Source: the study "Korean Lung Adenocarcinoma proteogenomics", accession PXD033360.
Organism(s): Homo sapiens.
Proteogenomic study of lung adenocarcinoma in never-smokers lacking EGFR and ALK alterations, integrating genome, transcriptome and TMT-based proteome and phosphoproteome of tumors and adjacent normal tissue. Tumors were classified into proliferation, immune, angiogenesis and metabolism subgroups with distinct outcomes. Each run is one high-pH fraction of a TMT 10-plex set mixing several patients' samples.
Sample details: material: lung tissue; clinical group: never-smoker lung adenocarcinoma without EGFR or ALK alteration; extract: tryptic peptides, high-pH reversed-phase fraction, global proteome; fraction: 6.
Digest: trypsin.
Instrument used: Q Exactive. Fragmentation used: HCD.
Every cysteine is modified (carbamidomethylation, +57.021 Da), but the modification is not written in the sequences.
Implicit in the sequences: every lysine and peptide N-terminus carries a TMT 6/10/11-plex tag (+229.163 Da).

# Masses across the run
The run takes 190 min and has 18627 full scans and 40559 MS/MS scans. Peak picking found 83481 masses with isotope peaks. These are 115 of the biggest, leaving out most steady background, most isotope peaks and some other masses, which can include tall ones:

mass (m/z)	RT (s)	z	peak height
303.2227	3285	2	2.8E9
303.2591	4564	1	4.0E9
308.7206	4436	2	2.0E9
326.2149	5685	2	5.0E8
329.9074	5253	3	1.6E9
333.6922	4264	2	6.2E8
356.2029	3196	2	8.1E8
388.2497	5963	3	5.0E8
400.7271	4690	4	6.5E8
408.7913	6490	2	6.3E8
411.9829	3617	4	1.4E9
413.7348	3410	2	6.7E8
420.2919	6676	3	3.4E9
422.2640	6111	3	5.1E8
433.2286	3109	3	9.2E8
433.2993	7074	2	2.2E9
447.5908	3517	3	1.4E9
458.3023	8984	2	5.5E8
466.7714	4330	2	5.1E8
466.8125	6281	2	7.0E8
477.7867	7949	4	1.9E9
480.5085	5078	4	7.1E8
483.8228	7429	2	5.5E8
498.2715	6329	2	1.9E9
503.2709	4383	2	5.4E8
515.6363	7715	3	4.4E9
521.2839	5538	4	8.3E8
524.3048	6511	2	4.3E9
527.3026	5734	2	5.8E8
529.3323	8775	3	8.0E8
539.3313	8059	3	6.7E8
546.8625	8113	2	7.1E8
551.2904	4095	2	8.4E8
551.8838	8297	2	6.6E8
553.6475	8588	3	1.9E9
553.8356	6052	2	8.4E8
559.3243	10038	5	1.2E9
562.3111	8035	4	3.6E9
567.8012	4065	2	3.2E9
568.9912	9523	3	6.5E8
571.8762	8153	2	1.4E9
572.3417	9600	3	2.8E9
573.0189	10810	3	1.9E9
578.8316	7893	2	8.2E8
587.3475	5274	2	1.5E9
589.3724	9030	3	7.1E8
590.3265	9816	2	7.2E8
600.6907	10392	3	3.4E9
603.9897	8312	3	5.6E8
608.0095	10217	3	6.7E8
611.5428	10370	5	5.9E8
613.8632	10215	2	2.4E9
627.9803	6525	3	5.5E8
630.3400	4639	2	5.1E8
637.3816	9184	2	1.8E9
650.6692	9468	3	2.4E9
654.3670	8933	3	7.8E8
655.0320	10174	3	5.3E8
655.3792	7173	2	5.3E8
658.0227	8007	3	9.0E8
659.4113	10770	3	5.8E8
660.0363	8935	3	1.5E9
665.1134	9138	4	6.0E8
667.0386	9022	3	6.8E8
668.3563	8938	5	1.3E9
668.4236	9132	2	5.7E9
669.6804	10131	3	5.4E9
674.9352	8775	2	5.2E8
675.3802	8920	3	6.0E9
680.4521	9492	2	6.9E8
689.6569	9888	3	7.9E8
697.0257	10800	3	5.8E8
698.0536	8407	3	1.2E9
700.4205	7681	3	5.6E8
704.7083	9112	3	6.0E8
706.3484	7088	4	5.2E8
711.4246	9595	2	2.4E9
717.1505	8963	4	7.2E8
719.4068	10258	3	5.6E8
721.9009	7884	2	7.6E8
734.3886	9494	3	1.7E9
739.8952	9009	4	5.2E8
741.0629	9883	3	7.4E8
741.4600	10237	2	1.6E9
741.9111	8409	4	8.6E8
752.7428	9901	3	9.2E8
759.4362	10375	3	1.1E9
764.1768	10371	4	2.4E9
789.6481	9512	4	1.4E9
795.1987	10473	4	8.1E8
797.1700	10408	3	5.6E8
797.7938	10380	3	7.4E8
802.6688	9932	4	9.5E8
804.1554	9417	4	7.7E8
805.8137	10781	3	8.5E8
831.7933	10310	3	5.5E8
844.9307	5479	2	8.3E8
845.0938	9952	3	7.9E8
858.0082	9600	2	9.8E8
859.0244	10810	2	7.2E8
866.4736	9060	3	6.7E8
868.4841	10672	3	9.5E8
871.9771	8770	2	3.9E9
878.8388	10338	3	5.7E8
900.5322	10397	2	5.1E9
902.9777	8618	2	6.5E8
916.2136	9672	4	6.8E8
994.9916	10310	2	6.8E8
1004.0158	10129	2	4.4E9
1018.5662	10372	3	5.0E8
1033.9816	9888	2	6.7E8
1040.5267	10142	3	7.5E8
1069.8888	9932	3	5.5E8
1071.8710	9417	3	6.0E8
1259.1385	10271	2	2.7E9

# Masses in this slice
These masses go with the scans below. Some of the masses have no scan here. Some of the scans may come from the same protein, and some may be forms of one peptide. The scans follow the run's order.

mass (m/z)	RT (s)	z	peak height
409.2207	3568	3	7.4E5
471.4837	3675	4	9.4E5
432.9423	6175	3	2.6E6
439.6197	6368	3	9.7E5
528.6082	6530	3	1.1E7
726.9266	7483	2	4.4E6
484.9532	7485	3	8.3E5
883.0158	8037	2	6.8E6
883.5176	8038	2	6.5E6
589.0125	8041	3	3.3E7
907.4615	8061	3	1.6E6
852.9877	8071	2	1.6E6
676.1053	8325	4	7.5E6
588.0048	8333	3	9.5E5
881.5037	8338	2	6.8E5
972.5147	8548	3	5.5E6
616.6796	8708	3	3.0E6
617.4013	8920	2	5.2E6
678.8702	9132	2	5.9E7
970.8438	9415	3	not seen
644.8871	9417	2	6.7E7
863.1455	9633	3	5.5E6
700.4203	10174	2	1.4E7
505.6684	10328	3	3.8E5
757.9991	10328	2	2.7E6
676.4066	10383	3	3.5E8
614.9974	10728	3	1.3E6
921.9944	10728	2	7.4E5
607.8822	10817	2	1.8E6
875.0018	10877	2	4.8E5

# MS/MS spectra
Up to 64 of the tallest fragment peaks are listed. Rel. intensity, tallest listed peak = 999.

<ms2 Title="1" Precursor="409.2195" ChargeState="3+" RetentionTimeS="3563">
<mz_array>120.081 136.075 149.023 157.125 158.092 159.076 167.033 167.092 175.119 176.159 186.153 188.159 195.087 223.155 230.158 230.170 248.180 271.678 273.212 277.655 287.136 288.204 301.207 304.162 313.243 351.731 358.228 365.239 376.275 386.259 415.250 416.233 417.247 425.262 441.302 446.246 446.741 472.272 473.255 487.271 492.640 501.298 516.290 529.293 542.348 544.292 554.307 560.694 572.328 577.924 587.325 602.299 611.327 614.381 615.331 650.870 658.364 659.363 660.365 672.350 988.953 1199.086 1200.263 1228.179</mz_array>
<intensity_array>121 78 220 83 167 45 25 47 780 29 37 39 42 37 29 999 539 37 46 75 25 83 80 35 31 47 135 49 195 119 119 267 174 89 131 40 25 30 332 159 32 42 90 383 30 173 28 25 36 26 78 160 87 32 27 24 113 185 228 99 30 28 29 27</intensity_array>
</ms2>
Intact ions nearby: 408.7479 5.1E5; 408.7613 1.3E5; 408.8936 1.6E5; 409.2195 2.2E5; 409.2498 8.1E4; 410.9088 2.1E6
Peak identities: 158.092 y1-17, 175.119 y1, 230.170 tag ion, 277.655 y4^2, 287.136 y2-17, 304.162 y2, 358.228 b1, 417.247 y3, 473.255 b2, 544.292 b3, 554.307 y4, 611.327 y5, 615.331 b4, 672.350 b5
Assignment: QDAAGHIER
Confidence in the match: near certain
From: Zinc finger protein 106 (ZNF106, Q9H2Y7)

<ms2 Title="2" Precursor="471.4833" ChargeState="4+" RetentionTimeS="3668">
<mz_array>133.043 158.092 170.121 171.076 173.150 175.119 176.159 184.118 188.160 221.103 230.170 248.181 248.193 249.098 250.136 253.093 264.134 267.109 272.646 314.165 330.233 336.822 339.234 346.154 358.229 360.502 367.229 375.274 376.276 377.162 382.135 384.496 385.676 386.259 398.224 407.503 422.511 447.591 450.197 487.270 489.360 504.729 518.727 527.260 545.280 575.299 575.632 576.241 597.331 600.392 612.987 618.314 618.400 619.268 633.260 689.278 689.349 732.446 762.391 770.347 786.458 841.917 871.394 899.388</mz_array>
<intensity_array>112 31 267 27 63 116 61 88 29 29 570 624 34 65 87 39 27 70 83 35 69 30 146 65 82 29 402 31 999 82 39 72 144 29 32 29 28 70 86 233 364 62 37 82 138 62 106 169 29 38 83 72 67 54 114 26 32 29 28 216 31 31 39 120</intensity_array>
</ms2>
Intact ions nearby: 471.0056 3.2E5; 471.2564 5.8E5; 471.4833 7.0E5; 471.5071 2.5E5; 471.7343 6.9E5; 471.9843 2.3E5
Peak identities: 133.043 Imm-C(cam), 184.118 b1^2, 230.170 tag ion, 249.098 int EH-18, 253.093 int HD, 264.134 b2^2, 267.109 int EH, 339.234 a1, 346.154 b6^3, 367.229 b1, 376.276 y1, 377.162 b4-17^2, 382.135 int DEH, 384.496 b7^3, 385.676 b4^2, 422.511 b8^3, 450.197 b5^2, 489.360 y2, 518.727 b6^2, 527.260 b2, 576.241 b7^2, 600.392 y3-18, 618.400 y3, 633.260 b8^2, 732.446 y4, 770.347 b4, 871.394 a5, 899.388 b5
Assignment: HCQDEHDNEIK
Confidence in the match: near certain
From: E3 SUMO-protein ligase ZNF451 (ZNF451, Q9Y4E5)

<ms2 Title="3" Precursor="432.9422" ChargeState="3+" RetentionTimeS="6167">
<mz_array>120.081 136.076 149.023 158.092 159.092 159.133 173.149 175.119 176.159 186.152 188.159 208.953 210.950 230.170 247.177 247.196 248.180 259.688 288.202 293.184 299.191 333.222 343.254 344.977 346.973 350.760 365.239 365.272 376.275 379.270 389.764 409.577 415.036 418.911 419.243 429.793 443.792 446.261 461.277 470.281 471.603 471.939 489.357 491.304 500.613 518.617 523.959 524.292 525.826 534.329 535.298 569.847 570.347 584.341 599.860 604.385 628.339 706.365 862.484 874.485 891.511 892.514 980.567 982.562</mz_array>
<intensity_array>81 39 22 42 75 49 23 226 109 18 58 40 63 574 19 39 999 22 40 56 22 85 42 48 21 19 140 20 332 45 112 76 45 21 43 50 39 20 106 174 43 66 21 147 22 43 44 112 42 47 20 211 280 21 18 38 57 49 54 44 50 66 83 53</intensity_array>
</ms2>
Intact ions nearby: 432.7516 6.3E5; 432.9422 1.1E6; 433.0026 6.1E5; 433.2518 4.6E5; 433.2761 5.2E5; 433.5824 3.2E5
Peak identities: none made
Assignment: no reliable match

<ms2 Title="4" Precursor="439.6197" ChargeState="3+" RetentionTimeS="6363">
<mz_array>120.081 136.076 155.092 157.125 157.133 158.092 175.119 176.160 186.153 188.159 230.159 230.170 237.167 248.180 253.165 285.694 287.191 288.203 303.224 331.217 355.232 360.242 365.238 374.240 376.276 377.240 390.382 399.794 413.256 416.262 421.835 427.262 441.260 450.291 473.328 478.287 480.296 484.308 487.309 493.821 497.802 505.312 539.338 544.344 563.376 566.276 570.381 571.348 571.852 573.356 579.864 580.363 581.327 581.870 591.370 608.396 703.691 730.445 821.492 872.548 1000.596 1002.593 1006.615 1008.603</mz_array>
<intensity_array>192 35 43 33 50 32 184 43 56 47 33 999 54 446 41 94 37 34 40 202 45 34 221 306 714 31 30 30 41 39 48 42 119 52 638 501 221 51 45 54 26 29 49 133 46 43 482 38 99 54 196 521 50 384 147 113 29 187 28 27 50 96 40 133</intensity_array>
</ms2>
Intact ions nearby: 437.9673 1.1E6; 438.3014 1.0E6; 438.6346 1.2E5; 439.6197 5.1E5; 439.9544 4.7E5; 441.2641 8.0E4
Peak identities: 120.081 Imm-F, 230.170 tag ion, 237.167 y2^2, 285.694 y3^2, 303.224 a1, 331.217 b1, 355.232 y4-17^2, 365.238 b4-18^2, 374.240 b4^2, 376.276 y1, 450.291 a2, 473.328 y2, 478.287 b2, 493.821 y6^2, 563.376 a3, 570.381 y3, 573.356 b3-18, 591.370 b3, 730.445 b4-17
Assignment: TFLRPPK
Confidence in the match: near certain
From: DnaJ homolog subfamily C member 8 (DNAJC8, O75937)

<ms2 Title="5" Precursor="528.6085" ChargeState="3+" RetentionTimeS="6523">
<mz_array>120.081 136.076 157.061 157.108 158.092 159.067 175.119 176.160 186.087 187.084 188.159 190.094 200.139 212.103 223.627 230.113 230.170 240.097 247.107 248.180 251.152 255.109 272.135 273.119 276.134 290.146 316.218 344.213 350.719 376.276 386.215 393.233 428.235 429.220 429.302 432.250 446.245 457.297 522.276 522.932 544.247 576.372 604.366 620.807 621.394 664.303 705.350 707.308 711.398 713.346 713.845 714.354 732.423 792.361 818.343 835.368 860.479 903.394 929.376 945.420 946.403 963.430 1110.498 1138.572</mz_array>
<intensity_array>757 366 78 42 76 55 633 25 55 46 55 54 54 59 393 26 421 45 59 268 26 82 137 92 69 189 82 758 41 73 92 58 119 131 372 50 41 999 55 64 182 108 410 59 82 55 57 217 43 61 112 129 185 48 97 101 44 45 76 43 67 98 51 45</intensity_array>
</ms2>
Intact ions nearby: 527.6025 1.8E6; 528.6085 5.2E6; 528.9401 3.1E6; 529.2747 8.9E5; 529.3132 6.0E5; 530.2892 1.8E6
Peak identities: 120.081 Imm-F, 136.076 Imm-Y, 157.108 y1-18, 158.092 y1-17, 175.119 y1, 223.627 y3^2, 230.170 tag ion, 272.135 y2-18, 273.119 y2-17, 276.134 int FQ, 290.146 y2, 316.218 a1, 344.213 b1, 428.235 y3-18, 429.220 y3-17, 429.302 a2, 446.245 y3, 457.297 b2, 522.932 p-17^3, 544.247 y4-17, 576.372 a3, 604.366 b3, 620.807 y9^2, 705.350 b9^2, 707.308 y5-17, 732.423 b4, 835.368 y6-17, 860.479 b5, 963.430 y7-17, 1110.498 y8-17, 1138.572 b7
Assignment: NLFQQYDRDR
Confidence in the match: near certain
From: Peflin (PEF1, Q9UBV8)

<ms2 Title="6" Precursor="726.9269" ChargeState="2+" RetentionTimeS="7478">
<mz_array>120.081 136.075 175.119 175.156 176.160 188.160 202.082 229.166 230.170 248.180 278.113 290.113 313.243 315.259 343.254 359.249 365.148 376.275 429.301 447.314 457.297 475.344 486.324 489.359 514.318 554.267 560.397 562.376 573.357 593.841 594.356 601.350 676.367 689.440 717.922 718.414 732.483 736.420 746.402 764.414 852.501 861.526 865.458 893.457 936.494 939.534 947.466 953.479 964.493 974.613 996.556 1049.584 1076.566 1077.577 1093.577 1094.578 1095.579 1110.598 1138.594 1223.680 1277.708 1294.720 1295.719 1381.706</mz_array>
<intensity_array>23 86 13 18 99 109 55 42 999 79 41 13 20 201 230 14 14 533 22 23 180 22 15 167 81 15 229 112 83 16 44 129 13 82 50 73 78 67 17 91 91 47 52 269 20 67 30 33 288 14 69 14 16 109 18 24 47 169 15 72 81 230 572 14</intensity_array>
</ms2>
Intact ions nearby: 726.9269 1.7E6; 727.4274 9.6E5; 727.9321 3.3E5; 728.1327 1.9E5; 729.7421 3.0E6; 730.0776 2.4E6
Peak identities: 136.075 Imm-Y, 230.170 tag ion, 315.259 a1, 343.254 b1, 359.249 y1-17, 376.275 y1, 429.301 a2, 457.297 b2, 486.324 a3, 489.359 y2, 514.318 b3, 560.397 y3, 573.357 a4, 601.350 b4, 689.440 y4, 717.922 p-18^2, 718.414 p-17^2, 736.420 a5, 746.402 b5-18, 764.414 b5, 852.501 y5, 865.458 a6, 893.457 b6, 936.494 a7, 939.534 y6, 947.466 b7-17, 964.493 b7, 996.556 y7, 1049.584 a8, 1077.577 b8, 1093.577 y8-17, 1094.578 y8-17 13C, 1110.598 y8
Assignment: LNGSYEALK
Confidence in the match: near certain
From: Calpain-9 (CAPN9, O14815)

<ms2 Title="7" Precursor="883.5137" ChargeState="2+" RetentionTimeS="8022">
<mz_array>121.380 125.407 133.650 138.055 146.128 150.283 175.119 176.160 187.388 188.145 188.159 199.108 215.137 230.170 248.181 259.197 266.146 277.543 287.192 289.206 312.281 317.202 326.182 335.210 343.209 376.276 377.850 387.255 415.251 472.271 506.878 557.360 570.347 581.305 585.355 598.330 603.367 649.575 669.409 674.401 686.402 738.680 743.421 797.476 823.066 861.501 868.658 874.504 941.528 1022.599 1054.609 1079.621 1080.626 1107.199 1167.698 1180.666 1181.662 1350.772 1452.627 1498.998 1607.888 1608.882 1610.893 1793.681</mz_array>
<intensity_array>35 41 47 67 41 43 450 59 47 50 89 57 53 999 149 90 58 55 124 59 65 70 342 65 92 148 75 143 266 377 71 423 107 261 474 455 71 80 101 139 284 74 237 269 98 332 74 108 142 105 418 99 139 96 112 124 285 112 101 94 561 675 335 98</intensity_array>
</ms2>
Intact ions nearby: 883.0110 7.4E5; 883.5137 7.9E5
Peak identities: 175.119 y1, 199.108 int PT, 215.137 int LT, 230.170 tag ion, 259.197 a1, 287.192 b1, 326.182 y3-17, 343.209 y3, 387.255 a2, 415.251 b2, 472.271 b3, 557.360 a4, 581.305 y6-17, 585.355 b4, 598.330 y6, 686.402 b5, 743.421 b6, 874.504 p-17^2, 941.528 b8, 1022.599 y10, 1054.609 b9, 1079.621 y11, 1080.626 y11 13C, 1167.698 b10, 1180.666 y12, 1181.662 y12 13C, 1350.772 y14
Assignment: GQGLTGPTLLPGTPAR isolated at M+1
Confidence in the match: near certain
From: Peroxisomal bifunctional enzyme (EHHADH, Q08426)

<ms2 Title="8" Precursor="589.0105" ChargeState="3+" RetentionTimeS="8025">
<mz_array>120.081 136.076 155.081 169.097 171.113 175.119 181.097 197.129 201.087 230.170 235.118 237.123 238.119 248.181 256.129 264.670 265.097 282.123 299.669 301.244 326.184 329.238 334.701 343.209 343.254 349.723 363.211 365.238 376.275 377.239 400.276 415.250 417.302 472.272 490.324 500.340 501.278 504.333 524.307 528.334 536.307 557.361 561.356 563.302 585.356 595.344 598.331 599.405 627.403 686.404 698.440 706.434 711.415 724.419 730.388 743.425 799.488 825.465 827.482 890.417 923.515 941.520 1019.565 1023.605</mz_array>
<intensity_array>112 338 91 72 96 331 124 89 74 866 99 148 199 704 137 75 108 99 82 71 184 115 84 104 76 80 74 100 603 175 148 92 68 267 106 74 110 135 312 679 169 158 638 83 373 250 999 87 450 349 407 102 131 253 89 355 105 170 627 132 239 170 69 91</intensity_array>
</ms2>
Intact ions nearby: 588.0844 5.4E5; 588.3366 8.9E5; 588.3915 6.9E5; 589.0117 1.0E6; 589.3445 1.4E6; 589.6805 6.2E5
Peak identities: 175.119 y1, 230.170 tag ion, 238.119 int TGP-18, 256.129 int TGP, 299.669 y6^2, 326.184 y3-17, 343.209 y3, 415.250 b2, 472.272 b3, 501.278 y5, 557.361 a4, 585.356 b4, 598.331 y6, 686.404 b5, 711.415 y7, 743.425 b6, 923.515 b8-18, 941.520 b8
Assignment: GQGLTGPTLLPGTPAR
Confidence in the match: near certain
From: Peroxisomal bifunctional enzyme (EHHADH, Q08426)
Likely also present: VAQVAEITYGQK [z=3] - 376.275 y1, 400.276 b2, 504.333 y2, 528.334 b3, 561.356 y3, 627.403 b4, 698.440 b5, 724.419 y4, 825.465 y5, 827.482 b6

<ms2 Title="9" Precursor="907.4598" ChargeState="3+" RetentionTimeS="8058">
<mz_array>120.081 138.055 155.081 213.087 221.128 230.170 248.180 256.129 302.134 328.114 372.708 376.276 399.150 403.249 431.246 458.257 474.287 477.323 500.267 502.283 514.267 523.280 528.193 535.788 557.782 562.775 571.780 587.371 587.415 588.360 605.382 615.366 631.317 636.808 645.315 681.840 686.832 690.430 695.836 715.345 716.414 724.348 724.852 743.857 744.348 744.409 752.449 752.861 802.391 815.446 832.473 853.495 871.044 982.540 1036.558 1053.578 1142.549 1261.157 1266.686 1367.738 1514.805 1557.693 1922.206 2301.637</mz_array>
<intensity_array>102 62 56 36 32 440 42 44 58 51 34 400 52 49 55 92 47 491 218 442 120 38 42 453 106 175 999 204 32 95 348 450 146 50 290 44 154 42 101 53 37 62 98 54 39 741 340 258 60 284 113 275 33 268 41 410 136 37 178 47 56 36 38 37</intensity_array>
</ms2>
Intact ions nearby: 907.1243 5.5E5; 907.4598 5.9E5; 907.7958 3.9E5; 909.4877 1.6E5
Peak identities: 120.081 Imm-F, 230.170 tag ion, 302.134 int AET, 376.276 y1, 403.249 a3, 431.246 b3, 474.287 a4, 477.323 y2, 502.283 b4, 587.371 y3-18, 588.360 y3-17, 605.382 y3, 615.366 b5, 716.414 a6, 744.409 b6, 752.449 y4, 815.446 b7, 853.495 y5, 982.540 y6, 1036.558 y7-17, 1053.578 y7, 1142.549 b10-64, 1266.686 y10, 1367.738 y11, 1514.805 y12
Assignment: GGSAIEAM[Oxidation]EDFTGGVAETFQTK
Confidence in the match: very likely
From: Calpain-9 (CAPN9, O14815)

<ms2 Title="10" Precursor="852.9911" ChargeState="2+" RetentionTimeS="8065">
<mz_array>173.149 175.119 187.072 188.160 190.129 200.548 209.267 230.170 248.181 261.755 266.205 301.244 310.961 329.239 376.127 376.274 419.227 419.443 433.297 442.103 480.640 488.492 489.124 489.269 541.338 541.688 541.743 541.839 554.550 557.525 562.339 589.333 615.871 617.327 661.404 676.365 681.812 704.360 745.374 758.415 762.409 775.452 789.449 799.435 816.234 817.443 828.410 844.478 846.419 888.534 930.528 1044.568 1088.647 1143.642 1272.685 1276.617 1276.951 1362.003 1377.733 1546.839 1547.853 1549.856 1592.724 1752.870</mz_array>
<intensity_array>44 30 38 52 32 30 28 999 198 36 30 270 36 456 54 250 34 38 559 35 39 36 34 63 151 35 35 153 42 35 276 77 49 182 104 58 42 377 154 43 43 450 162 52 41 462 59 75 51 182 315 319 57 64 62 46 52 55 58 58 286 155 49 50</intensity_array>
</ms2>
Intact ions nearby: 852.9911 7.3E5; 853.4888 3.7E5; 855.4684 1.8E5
Peak identities: 187.072 int EG, 230.170 tag ion, 301.244 a1, 329.239 b1, 376.127 int CQS, 376.274 y1, 433.297 y2, 489.269 b2, 562.339 y3, 589.333 a3, 617.327 b3, 661.404 y4, 676.365 a4, 704.360 b4, 775.452 y5, 789.449 a5, 799.435 b5-18, 817.443 b5, 844.478 p-17^2, 888.534 y6, 930.528 b6, 1044.568 b7, 1088.647 y8, 1143.642 b8, 1272.685 b9
Assignment: VCQSLINVEGK
Confidence in the match: near certain
From: Type 1 phosphatidylinositol 4,5-bisphosphate 4-phosphatase (PIP4P1, Q86T03)

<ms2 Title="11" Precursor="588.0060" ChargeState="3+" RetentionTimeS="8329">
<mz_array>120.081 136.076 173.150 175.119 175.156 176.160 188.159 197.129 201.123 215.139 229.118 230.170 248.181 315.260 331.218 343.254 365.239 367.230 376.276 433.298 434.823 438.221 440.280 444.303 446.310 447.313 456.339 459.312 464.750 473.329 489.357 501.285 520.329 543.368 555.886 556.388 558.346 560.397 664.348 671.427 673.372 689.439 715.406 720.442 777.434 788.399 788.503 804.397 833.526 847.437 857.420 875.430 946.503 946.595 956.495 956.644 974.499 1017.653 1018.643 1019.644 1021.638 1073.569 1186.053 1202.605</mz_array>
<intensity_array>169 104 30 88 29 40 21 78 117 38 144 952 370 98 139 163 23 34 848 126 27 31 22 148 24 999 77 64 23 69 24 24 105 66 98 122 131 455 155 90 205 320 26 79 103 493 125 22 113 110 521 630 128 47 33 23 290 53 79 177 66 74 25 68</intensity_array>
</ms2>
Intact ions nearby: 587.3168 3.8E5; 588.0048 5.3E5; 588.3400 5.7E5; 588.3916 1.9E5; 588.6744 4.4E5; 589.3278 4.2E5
Peak identities: 201.123 int VE-28, 229.118 int VE, 230.170 tag ion, 331.218 b1, 376.276 y1, 444.303 b2, 447.313 y2, 543.368 y3-17, 558.346 b3, 560.397 y3, 671.427 y4-18, 673.372 b4, 689.439 y4, 788.399 b5, 788.503 y5, 847.437 a6, 857.420 b6-18, 875.430 b6, 946.503 a7, 956.495 b7-18, 974.499 b7, 1073.569 b8, 1202.605 b9
Assignment: TLNDDSVVEIAK
Confidence in the match: near certain
From: Baculoviral IAP repeat-containing protein 1 (NAIP, Q13075)

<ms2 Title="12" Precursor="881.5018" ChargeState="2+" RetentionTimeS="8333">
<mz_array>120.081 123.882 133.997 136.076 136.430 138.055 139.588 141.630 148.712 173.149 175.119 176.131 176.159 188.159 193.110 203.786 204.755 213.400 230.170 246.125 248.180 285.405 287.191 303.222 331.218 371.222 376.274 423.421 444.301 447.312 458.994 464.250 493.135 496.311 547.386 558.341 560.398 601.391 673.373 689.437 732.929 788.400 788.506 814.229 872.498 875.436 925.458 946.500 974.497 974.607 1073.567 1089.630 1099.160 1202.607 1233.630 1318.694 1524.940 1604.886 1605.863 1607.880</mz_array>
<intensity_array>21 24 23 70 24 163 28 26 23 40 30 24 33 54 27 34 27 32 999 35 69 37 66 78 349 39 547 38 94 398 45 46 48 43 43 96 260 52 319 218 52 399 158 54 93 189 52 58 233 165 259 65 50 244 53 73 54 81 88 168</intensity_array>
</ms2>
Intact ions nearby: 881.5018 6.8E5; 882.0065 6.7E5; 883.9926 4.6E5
The same neutral mass as scan 11, at another charge and at about the same time. Shared peaks include that scan's b7, b8, b9, y1, y2, y3, y4 and y5.
Peak identities: 230.170 tag ion, 303.222 a1, 331.218 b1, 376.274 y1, 444.301 b2, 447.312 y2, 558.341 b3, 560.398 y3, 673.373 b4, 689.437 y4, 788.400 b5, 788.506 y5, 872.498 p-18^2, 875.436 b6, 946.500 a7, 974.497 b7, 974.607 y7, 1073.567 b8, 1089.630 y8, 1202.607 b9, 1318.694 y10
Assignment: TLNDDSVVEIAK
Confidence in the match: near certain
From: Baculoviral IAP repeat-containing protein 1 (NAIP, Q13075)

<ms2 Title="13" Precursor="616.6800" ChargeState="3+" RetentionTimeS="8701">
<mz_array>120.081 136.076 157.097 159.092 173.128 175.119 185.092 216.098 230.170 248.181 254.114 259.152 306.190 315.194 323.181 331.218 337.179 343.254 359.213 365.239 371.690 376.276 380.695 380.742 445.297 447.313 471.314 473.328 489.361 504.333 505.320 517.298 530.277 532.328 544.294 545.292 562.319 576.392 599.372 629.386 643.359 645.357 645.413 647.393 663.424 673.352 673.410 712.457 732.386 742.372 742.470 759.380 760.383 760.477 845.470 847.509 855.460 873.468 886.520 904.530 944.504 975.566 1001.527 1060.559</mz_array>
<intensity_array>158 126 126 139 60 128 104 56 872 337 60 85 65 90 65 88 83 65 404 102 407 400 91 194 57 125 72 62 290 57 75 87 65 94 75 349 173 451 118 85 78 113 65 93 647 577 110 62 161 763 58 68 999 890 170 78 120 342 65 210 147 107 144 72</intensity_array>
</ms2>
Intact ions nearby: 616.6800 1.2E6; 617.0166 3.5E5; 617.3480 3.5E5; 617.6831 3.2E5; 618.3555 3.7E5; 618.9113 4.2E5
Peak identities: 157.097 int SP-28, 159.092 Imm-W, 185.092 int SP, 216.098 int QS, 230.170 tag ion, 331.218 a1, 359.213 b1, 380.742 y5^2, 445.297 int SK, 489.361 y2, 517.298 a2, 532.328 int SSK, 545.292 b2, 576.392 y3, 629.386 int PSSK, 645.357 a3, 645.413 y4-18, 663.424 y4, 673.352 b3, 732.386 a4, 742.372 b4-18, 742.470 y5-18, 760.383 b4, 760.477 y5, 845.470 a5, 847.509 y6, 855.460 b5-18, 873.468 b5, 886.520 y7-18, 904.530 y7, 944.504 b6, 975.566 y8, 1001.527 b7
Assignment: EWQSLAGSPSSKL
Confidence in the match: near certain
From: Peroxisomal bifunctional enzyme (EHHADH, Q08426)

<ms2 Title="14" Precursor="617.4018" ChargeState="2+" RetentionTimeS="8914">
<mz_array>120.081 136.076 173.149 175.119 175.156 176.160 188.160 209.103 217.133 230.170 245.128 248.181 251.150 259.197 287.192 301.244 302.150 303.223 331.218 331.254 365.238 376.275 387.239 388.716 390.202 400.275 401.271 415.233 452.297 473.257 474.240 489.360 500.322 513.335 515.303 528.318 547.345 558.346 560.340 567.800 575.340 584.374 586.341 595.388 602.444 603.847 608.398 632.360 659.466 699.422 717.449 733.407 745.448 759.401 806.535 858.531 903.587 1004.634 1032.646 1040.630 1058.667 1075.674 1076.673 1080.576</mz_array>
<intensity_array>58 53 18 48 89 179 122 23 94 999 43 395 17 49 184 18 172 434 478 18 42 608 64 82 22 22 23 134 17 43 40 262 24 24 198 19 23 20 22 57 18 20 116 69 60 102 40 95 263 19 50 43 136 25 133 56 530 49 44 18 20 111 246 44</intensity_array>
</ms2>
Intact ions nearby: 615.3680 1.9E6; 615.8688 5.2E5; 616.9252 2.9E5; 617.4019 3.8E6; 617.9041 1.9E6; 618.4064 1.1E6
Peak identities: 120.081 Imm-F, 217.133 int PF-28, 230.170 tag ion, 245.128 int PF, 302.150 int PFG, 303.223 a1, 331.218 b1, 376.275 y1, 400.275 a2, 415.233 int PFGL, 452.297 y6^2, 489.360 y2, 528.318 int PFGLI, 547.345 a3, 575.340 b3, 602.444 y3, 608.398 p-18^2, 632.360 b4, 659.466 y4, 717.449 a5, 745.448 b5, 806.535 y5, 858.531 b6, 903.587 y6
Assignment: TPFGLIK
Confidence in the match: near certain
From: Calpain-9 (CAPN9, O14815)

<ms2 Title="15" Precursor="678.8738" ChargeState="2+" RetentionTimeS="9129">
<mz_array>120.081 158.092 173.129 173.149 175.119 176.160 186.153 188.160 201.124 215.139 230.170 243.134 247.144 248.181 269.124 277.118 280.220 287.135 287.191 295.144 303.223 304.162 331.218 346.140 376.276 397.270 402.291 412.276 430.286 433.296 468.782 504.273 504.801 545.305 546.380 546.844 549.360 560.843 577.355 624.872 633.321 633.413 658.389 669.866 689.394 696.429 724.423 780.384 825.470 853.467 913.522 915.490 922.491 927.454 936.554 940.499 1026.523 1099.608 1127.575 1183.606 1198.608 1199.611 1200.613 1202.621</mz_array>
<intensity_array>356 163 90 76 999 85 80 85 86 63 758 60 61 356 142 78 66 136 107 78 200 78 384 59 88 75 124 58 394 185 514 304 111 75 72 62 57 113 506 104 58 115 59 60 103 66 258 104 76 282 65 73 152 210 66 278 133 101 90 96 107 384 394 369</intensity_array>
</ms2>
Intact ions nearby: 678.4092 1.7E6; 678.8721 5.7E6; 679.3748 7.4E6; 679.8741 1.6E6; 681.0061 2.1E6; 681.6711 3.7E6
Peak identities: 120.081 Imm-F, 158.092 y1-17, 173.129 int SL-28, 175.119 y1, 201.124 int SL, 215.139 int LE-28, 230.170 tag ion, 243.134 int LE, 247.144 int VF, 277.118 int FE, 287.135 y2-17, 295.144 int FF, 303.223 a1, 304.162 y2, 331.218 b1, 402.291 a2, 412.276 b2-18, 430.286 b2, 504.273 y4, 549.360 a3, 577.355 b3, 633.321 y5, 669.866 p-18^2, 696.429 a4, 724.423 b4, 780.384 y6, 825.470 a5, 853.467 b5, 922.491 b6-18, 927.454 y7, 940.499 b6, 1026.523 y8
Assignment: TVFFESLER
Confidence in the match: near certain
From: Ubiquitin-like modifier-activating enzyme 6 (UBA6, A0AVT1)
Likely also present: KYADALQEIIQER [z=3] - 545.305 y4, 658.389 y5, 915.490 y7, 936.554 b4, 1099.608 y9

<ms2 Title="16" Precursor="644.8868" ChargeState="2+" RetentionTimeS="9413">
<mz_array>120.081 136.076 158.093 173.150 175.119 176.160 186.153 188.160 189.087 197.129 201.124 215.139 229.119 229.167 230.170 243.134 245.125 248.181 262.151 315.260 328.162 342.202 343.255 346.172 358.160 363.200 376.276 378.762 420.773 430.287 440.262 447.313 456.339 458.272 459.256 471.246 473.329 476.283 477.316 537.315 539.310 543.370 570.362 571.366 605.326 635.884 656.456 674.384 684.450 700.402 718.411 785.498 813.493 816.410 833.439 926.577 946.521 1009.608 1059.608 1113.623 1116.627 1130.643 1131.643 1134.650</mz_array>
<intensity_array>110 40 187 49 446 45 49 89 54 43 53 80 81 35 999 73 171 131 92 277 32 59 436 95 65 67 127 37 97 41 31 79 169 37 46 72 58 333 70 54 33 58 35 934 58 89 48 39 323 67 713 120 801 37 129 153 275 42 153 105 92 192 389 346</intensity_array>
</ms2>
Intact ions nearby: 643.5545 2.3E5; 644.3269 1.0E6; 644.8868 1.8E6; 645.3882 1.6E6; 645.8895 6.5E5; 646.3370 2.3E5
Peak identities: 158.093 y1-17, 175.119 y1, 189.087 int TS, 197.129 int LT-18, 201.124 int LD-28, 215.139 int LT, 229.119 int LD, 230.170 tag ion, 243.134 int LE, 245.125 y2-17, 262.151 y2, 315.260 a1, 342.202 int LDL, 343.255 b1, 346.172 y3-17, 358.160 int DLE, 363.200 y3, 456.339 b2, 458.272 y4-18, 459.256 y4-17, 471.246 int LDLE, 476.283 y4, 543.370 a3, 571.366 b3, 605.326 y5, 635.884 p-18^2, 656.456 a4, 684.450 b4, 700.402 y6-18, 718.411 y6, 785.498 a5, 813.493 b5, 816.410 y7-17, 833.439 y7, 926.577 b6, 946.521 y8, 1009.608 b7-18
Assignment: LLDLELTSR
Confidence in the match: near certain
From: Small ribosomal subunit protein bS1m (MRPS28, Q9Y2Q9)

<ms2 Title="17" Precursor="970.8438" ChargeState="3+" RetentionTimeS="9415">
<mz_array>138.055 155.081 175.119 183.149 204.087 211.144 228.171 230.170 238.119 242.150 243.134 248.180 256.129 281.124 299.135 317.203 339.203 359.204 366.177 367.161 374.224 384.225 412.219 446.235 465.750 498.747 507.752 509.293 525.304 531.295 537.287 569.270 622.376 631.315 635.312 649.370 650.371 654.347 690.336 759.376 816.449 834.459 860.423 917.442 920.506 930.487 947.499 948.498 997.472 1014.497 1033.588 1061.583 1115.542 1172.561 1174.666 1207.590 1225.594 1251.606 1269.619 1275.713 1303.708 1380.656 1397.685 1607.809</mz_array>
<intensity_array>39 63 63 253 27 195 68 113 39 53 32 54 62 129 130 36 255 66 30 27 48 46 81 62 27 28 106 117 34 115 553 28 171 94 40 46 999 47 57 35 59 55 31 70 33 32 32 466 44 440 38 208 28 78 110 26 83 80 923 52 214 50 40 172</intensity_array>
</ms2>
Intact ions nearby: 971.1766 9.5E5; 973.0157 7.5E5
Peak identities: 155.081 int PG, 175.119 y1, 183.149 int IP-28, 211.144 int IP, 230.170 tag ion, 238.119 int PGT-18, 242.150 int LQ, 243.134 int LE, 256.129 int PGT, 281.124 int PSN-18, 299.135 int PSN, 317.203 b1, 339.203 int PLQ, 359.204 y3, 374.224 b2, 412.219 int IPSN, 446.235 y4, 498.747 y10-18^2, 507.752 y10^2, 509.293 a3, 525.304 int PSNIL, 537.287 b3, 569.270 int PGTQGQ, 622.376 a4, 631.315 y6, 635.312 y13^2, 650.371 b4, 654.347 int PSNILE, 690.336 y14-18^2, 759.376 y7, 816.449 b6-18, 834.459 b6, 860.423 y8, 917.442 y9, 920.506 a7, 930.487 b7-18, 948.498 b7, 997.472 y10-17, 1014.497 y10, 1033.588 a8, 1061.583 b8, 1115.542 y11, 1172.561 y12, 1174.666 b9, 1251.606 y13-18, 1269.619 y13, 1275.713 a10, 1303.708 b10, 1380.656 y14-17, 1397.685 y14, 1607.809 y16
Assignment: SGYIPSNILEPLQPGTPGTQGQSPSR
Confidence in the match: near certain
From: Epidermal growth factor receptor kinase substrate 8-like protein 3 (EPS8L3, Q8TE67)

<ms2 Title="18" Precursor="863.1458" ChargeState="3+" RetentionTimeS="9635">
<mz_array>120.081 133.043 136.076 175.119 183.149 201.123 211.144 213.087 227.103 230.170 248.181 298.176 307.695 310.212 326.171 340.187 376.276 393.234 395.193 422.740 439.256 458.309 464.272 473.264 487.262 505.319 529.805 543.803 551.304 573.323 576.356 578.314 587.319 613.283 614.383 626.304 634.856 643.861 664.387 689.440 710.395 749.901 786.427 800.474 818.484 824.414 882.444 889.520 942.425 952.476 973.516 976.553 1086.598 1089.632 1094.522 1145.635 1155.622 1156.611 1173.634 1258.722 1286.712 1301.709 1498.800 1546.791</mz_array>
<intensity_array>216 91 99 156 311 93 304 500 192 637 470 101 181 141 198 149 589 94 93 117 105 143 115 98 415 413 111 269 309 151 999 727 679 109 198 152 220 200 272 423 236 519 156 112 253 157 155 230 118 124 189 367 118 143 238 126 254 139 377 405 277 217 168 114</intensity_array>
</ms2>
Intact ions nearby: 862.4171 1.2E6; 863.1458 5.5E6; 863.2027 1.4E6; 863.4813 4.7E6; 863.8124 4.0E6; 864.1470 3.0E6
Peak identities: 183.149 int LP-28, 201.123 int LS, 211.144 int LP, 213.087 int PD, 230.170 tag ion, 298.176 int SLP, 307.695 b3^2, 326.171 int LPD, 376.276 y1, 422.740 b5^2, 439.256 int LPDI, 487.262 b6^2, 505.319 y2, 543.803 b7^2, 576.356 y3, 578.314 b8-18^2, 587.319 b8^2, 613.283 int PDISAE, 614.383 b3, 634.856 b9-18^2, 643.861 b9^2, 689.440 y4, 749.901 b11^2, 800.474 y5-18, 818.484 y5, 889.520 y6, 973.516 b6, 976.553 y7, 1086.598 b7, 1089.632 y8, 1145.635 a8, 1155.622 b8-18, 1156.611 b8-17, 1173.634 b8, 1258.722 a9, 1286.712 b9, 1301.709 y10, 1498.800 b11
Assignment: RLDTEELSLPDISAEIAEK
Confidence in the match: near certain
From: Choline kinase alpha (CHKA, P35790)

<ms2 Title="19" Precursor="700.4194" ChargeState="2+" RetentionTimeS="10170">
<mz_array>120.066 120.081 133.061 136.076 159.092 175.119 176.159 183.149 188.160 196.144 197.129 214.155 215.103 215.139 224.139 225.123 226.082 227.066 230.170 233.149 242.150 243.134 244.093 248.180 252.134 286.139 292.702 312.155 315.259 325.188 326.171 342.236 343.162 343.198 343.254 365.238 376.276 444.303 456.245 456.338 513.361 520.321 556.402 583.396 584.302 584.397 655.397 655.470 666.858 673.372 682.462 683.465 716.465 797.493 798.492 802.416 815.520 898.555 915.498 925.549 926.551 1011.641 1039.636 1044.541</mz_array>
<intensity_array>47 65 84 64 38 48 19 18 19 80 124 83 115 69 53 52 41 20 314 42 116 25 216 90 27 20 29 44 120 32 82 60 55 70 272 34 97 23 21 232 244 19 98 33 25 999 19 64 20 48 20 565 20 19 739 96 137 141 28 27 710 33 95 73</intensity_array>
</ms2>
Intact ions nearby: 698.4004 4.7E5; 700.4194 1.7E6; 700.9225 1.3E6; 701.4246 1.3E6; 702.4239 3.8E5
Peak identities: 120.066 y1, 214.155 int QI-28, 215.103 int VD, 215.139 y2-18, 230.170 tag ion, 233.149 y2, 242.150 int QI, 244.093 int DQ, 286.139 int AVD, 315.259 a1, 343.162 int VDQ, 343.198 y3-18, 343.254 b1, 456.245 int VDQI, 456.338 b2, 513.361 b3, 556.402 a4, 584.397 b4, 655.470 a5, 683.465 b5, 798.492 b6, 898.555 a7, 926.551 b7, 1011.641 a8, 1039.636 b8
Assignment: IIGAVDQIQLT
Confidence in the match: near certain
From: Caveolae-associated protein 1 (CAVIN1, Q6NZI2)

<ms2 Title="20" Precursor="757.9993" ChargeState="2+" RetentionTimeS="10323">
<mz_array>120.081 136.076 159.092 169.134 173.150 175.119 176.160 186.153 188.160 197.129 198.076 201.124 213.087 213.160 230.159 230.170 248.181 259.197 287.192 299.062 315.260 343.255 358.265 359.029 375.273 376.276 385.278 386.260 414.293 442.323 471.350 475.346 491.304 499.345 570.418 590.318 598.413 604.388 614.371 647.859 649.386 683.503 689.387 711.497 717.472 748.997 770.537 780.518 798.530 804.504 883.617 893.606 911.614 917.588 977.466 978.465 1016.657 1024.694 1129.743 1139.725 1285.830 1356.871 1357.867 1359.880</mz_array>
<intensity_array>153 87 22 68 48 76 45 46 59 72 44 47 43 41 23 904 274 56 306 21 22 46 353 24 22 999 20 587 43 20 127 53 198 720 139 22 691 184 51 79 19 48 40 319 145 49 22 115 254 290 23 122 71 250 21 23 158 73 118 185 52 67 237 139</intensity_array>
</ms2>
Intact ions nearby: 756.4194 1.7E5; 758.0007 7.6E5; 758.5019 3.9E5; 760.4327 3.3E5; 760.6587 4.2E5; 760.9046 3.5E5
Peak identities: 201.124 int LS, 213.160 int VL, 230.170 tag ion, 259.197 a1, 287.192 b1, 358.265 a2, 376.276 y1, 386.260 b2, 471.350 a3, 491.304 y2, 499.345 b3, 570.418 a4, 598.413 b4, 604.388 y3, 683.503 a5, 711.497 b5, 717.472 y4, 748.997 p-18^2, 770.537 a6, 780.518 b6-18, 798.530 b6, 804.504 y5, 883.617 a7, 893.606 b7-18, 911.614 b7, 917.588 y6, 1016.657 y7, 1024.694 b8, 1129.743 y8, 1139.725 b9
Assignment: GVLVLSLLDK
Confidence in the match: near certain
From: Caveolae-associated protein 1 (CAVIN1, Q6NZI2)

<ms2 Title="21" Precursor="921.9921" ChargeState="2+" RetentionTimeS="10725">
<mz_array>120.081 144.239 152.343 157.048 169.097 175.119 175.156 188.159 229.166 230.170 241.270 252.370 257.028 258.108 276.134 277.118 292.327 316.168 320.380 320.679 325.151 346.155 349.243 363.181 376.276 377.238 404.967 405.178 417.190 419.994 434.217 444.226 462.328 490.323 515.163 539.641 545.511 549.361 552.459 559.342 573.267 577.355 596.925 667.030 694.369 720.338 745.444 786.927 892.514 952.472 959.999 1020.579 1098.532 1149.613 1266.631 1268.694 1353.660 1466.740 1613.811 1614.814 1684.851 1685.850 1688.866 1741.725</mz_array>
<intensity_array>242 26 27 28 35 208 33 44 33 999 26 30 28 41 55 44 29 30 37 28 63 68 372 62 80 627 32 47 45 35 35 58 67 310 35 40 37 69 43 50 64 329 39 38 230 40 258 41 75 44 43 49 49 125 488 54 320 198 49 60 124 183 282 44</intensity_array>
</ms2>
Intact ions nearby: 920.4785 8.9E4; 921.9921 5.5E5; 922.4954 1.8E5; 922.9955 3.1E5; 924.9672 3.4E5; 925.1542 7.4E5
Peak identities: 120.081 Imm-F, 169.097 int PA, 175.119 y1, 230.170 tag ion, 258.108 int QE, 276.134 int FQ, 277.118 int EF, 316.168 int PAF, 346.155 y3-17, 349.243 a1, 363.181 y3, 377.238 b1, 405.178 int FQE, 417.190 y4-17, 434.217 y4, 444.226 int PAFQ, 462.328 a2, 490.323 b2, 549.361 a3, 559.342 b3-18, 573.267 int PAFQE, 577.355 b3, 694.369 y6, 720.338 int PAFQEF, 745.444 b5, 892.514 b6, 1020.579 b7, 1098.532 y9, 1149.613 b8, 1266.631 y11, 1353.660 y12, 1466.740 y13
Assignment: FLSPAFQEFLAGMR
Confidence in the match: near certain
From: Baculoviral IAP repeat-containing protein 1 (NAIP, Q13075)

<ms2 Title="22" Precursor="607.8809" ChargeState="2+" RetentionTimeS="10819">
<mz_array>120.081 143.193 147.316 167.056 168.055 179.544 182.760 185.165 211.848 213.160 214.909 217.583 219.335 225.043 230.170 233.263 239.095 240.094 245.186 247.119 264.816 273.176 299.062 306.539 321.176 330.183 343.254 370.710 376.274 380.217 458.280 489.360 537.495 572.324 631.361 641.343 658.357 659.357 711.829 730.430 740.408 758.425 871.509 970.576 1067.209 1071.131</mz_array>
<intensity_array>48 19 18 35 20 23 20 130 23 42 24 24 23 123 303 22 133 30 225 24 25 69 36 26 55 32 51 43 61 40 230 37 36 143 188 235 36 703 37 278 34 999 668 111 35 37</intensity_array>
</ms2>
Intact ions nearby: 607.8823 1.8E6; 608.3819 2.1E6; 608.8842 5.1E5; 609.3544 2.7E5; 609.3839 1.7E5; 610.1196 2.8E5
Peak identities: 185.165 int VL-28, 213.160 int VL, 230.170 tag ion, 245.186 y2, 343.254 b1, 458.280 b2, 572.324 b3, 631.361 a4, 641.343 b4-18, 659.357 b4, 730.430 a5, 740.408 b5-18, 758.425 b5, 871.509 b6, 970.576 b7
Assignment: IDNSVLVLI
Confidence in the match: near certain
From: Apoptosis-inducing factor 1, mitochondrial (AIFM1, O95831)

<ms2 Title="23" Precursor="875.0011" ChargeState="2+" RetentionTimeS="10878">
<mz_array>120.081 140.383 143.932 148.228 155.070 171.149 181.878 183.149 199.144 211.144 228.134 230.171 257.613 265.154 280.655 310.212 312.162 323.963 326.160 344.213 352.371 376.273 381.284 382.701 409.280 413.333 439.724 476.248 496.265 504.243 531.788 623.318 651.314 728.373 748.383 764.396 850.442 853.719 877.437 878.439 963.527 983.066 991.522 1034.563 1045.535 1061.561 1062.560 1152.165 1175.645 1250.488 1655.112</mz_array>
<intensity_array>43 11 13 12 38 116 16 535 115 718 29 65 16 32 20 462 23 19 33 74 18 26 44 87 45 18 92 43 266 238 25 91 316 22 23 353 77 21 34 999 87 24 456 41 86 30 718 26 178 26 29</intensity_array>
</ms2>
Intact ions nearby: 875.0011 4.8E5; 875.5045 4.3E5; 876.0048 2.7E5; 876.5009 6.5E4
Peak identities: 120.081 Imm-F, 171.149 int VV-28, 183.149 int IP-28, 199.144 int VV, 211.144 int IP, 228.134 int LN, 230.171 tag ion, 265.154 y2, 310.212 int PIV, 344.213 b1, 409.280 int PIVV, 476.248 a2, 504.243 b2, 623.318 a3, 651.314 b3, 764.396 b4, 850.442 a5, 878.439 b5, 963.527 a6, 991.522 b6, 1034.563 a7, 1045.535 b7-17, 1062.560 b7, 1175.645 b8
Assignment: NCFLNLAIPIVVF
Confidence in the match: near certain
From: Ubiquitin-like modifier-activating enzyme 6 (UBA6, A0AVT1)

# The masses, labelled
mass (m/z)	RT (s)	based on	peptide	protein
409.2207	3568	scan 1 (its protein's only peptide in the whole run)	QDAAGHIER	ZNF106 (rests on one peptide)
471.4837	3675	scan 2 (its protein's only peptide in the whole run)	HCQDEHDNEIK	ZNF451 (rests on one peptide)
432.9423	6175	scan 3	unassigned	-
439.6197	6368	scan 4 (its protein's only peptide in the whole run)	TFLRPPK	DNAJC8 (rests on one peptide)
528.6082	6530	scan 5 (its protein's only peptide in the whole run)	NLFQQYDRDR	PEF1 (rests on one peptide)
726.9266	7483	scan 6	LNGSYEALK	CAPN9
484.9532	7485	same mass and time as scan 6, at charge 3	LNGSYEALK	CAPN9
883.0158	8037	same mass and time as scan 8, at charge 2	GQGLTGPTLLPGTPAR	EHHADH
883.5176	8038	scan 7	GQGLTGPTLLPGTPAR isolated at M+1	EHHADH
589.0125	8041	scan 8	GQGLTGPTLLPGTPAR	EHHADH
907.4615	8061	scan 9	GGSAIEAM[Oxidation]EDFTGGVAETFQTK	CAPN9
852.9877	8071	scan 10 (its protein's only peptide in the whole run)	VCQSLINVEGK	PIP4P1 (rests on one peptide)
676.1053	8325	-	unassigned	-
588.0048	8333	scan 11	TLNDDSVVEIAK	NAIP
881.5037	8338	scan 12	TLNDDSVVEIAK	NAIP
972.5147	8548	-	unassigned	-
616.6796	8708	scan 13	EWQSLAGSPSSKL	EHHADH
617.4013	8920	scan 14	TPFGLIK	CAPN9
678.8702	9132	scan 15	TVFFESLER	UBA6
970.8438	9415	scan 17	SGYIPSNILEPLQPGTPGTQGQSPSR	EPS8L3
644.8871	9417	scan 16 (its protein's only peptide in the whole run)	LLDLELTSR	MRPS28 (rests on one peptide)
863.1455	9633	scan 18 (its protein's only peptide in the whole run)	RLDTEELSLPDISAEIAEK	CHKA (rests on one peptide)
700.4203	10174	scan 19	IIGAVDQIQLT	CAVIN1
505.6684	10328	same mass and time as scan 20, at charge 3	GVLVLSLLDK	CAVIN1
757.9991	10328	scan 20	GVLVLSLLDK	CAVIN1
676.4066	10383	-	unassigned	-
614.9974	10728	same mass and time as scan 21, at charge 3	FLSPAFQEFLAGMR	NAIP
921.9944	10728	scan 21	FLSPAFQEFLAGMR	NAIP
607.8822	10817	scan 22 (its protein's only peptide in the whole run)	IDNSVLVLI	AIFM1 (rests on one peptide)
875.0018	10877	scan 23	NCFLNLAIPIVVF	UBA6

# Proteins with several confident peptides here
- Scans 6, 9 and 14: 3 peptides of Calpain-9 (CAPN9, O14815). These scans cover residues 180-210 and 246-252 of its 690 residues.
- Scans 7, 8 and 13: 2 peptides of Peroxisomal bifunctional enzyme (EHHADH, Q08426). These scans cover residues 536-551 and 711-723 of its 723 residues.
- Scans 11, 12 and 21: 2 peptides of Baculoviral IAP repeat-containing protein 1 (NAIP, Q13075). These scans cover residues 742-755 and 1273-1284 of its 1403 residues.
- Scans 15 and 23: 2 peptides of Ubiquitin-like modifier-activating enzyme 6 (UBA6, A0AVT1). These scans cover residues 296-304 and 923-935 of its 1052 residues.
- Scans 19 and 20: 2 peptides of Caveolae-associated protein 1 (CAVIN1, Q6NZI2). These scans cover residues 51-71 of its 390 residues.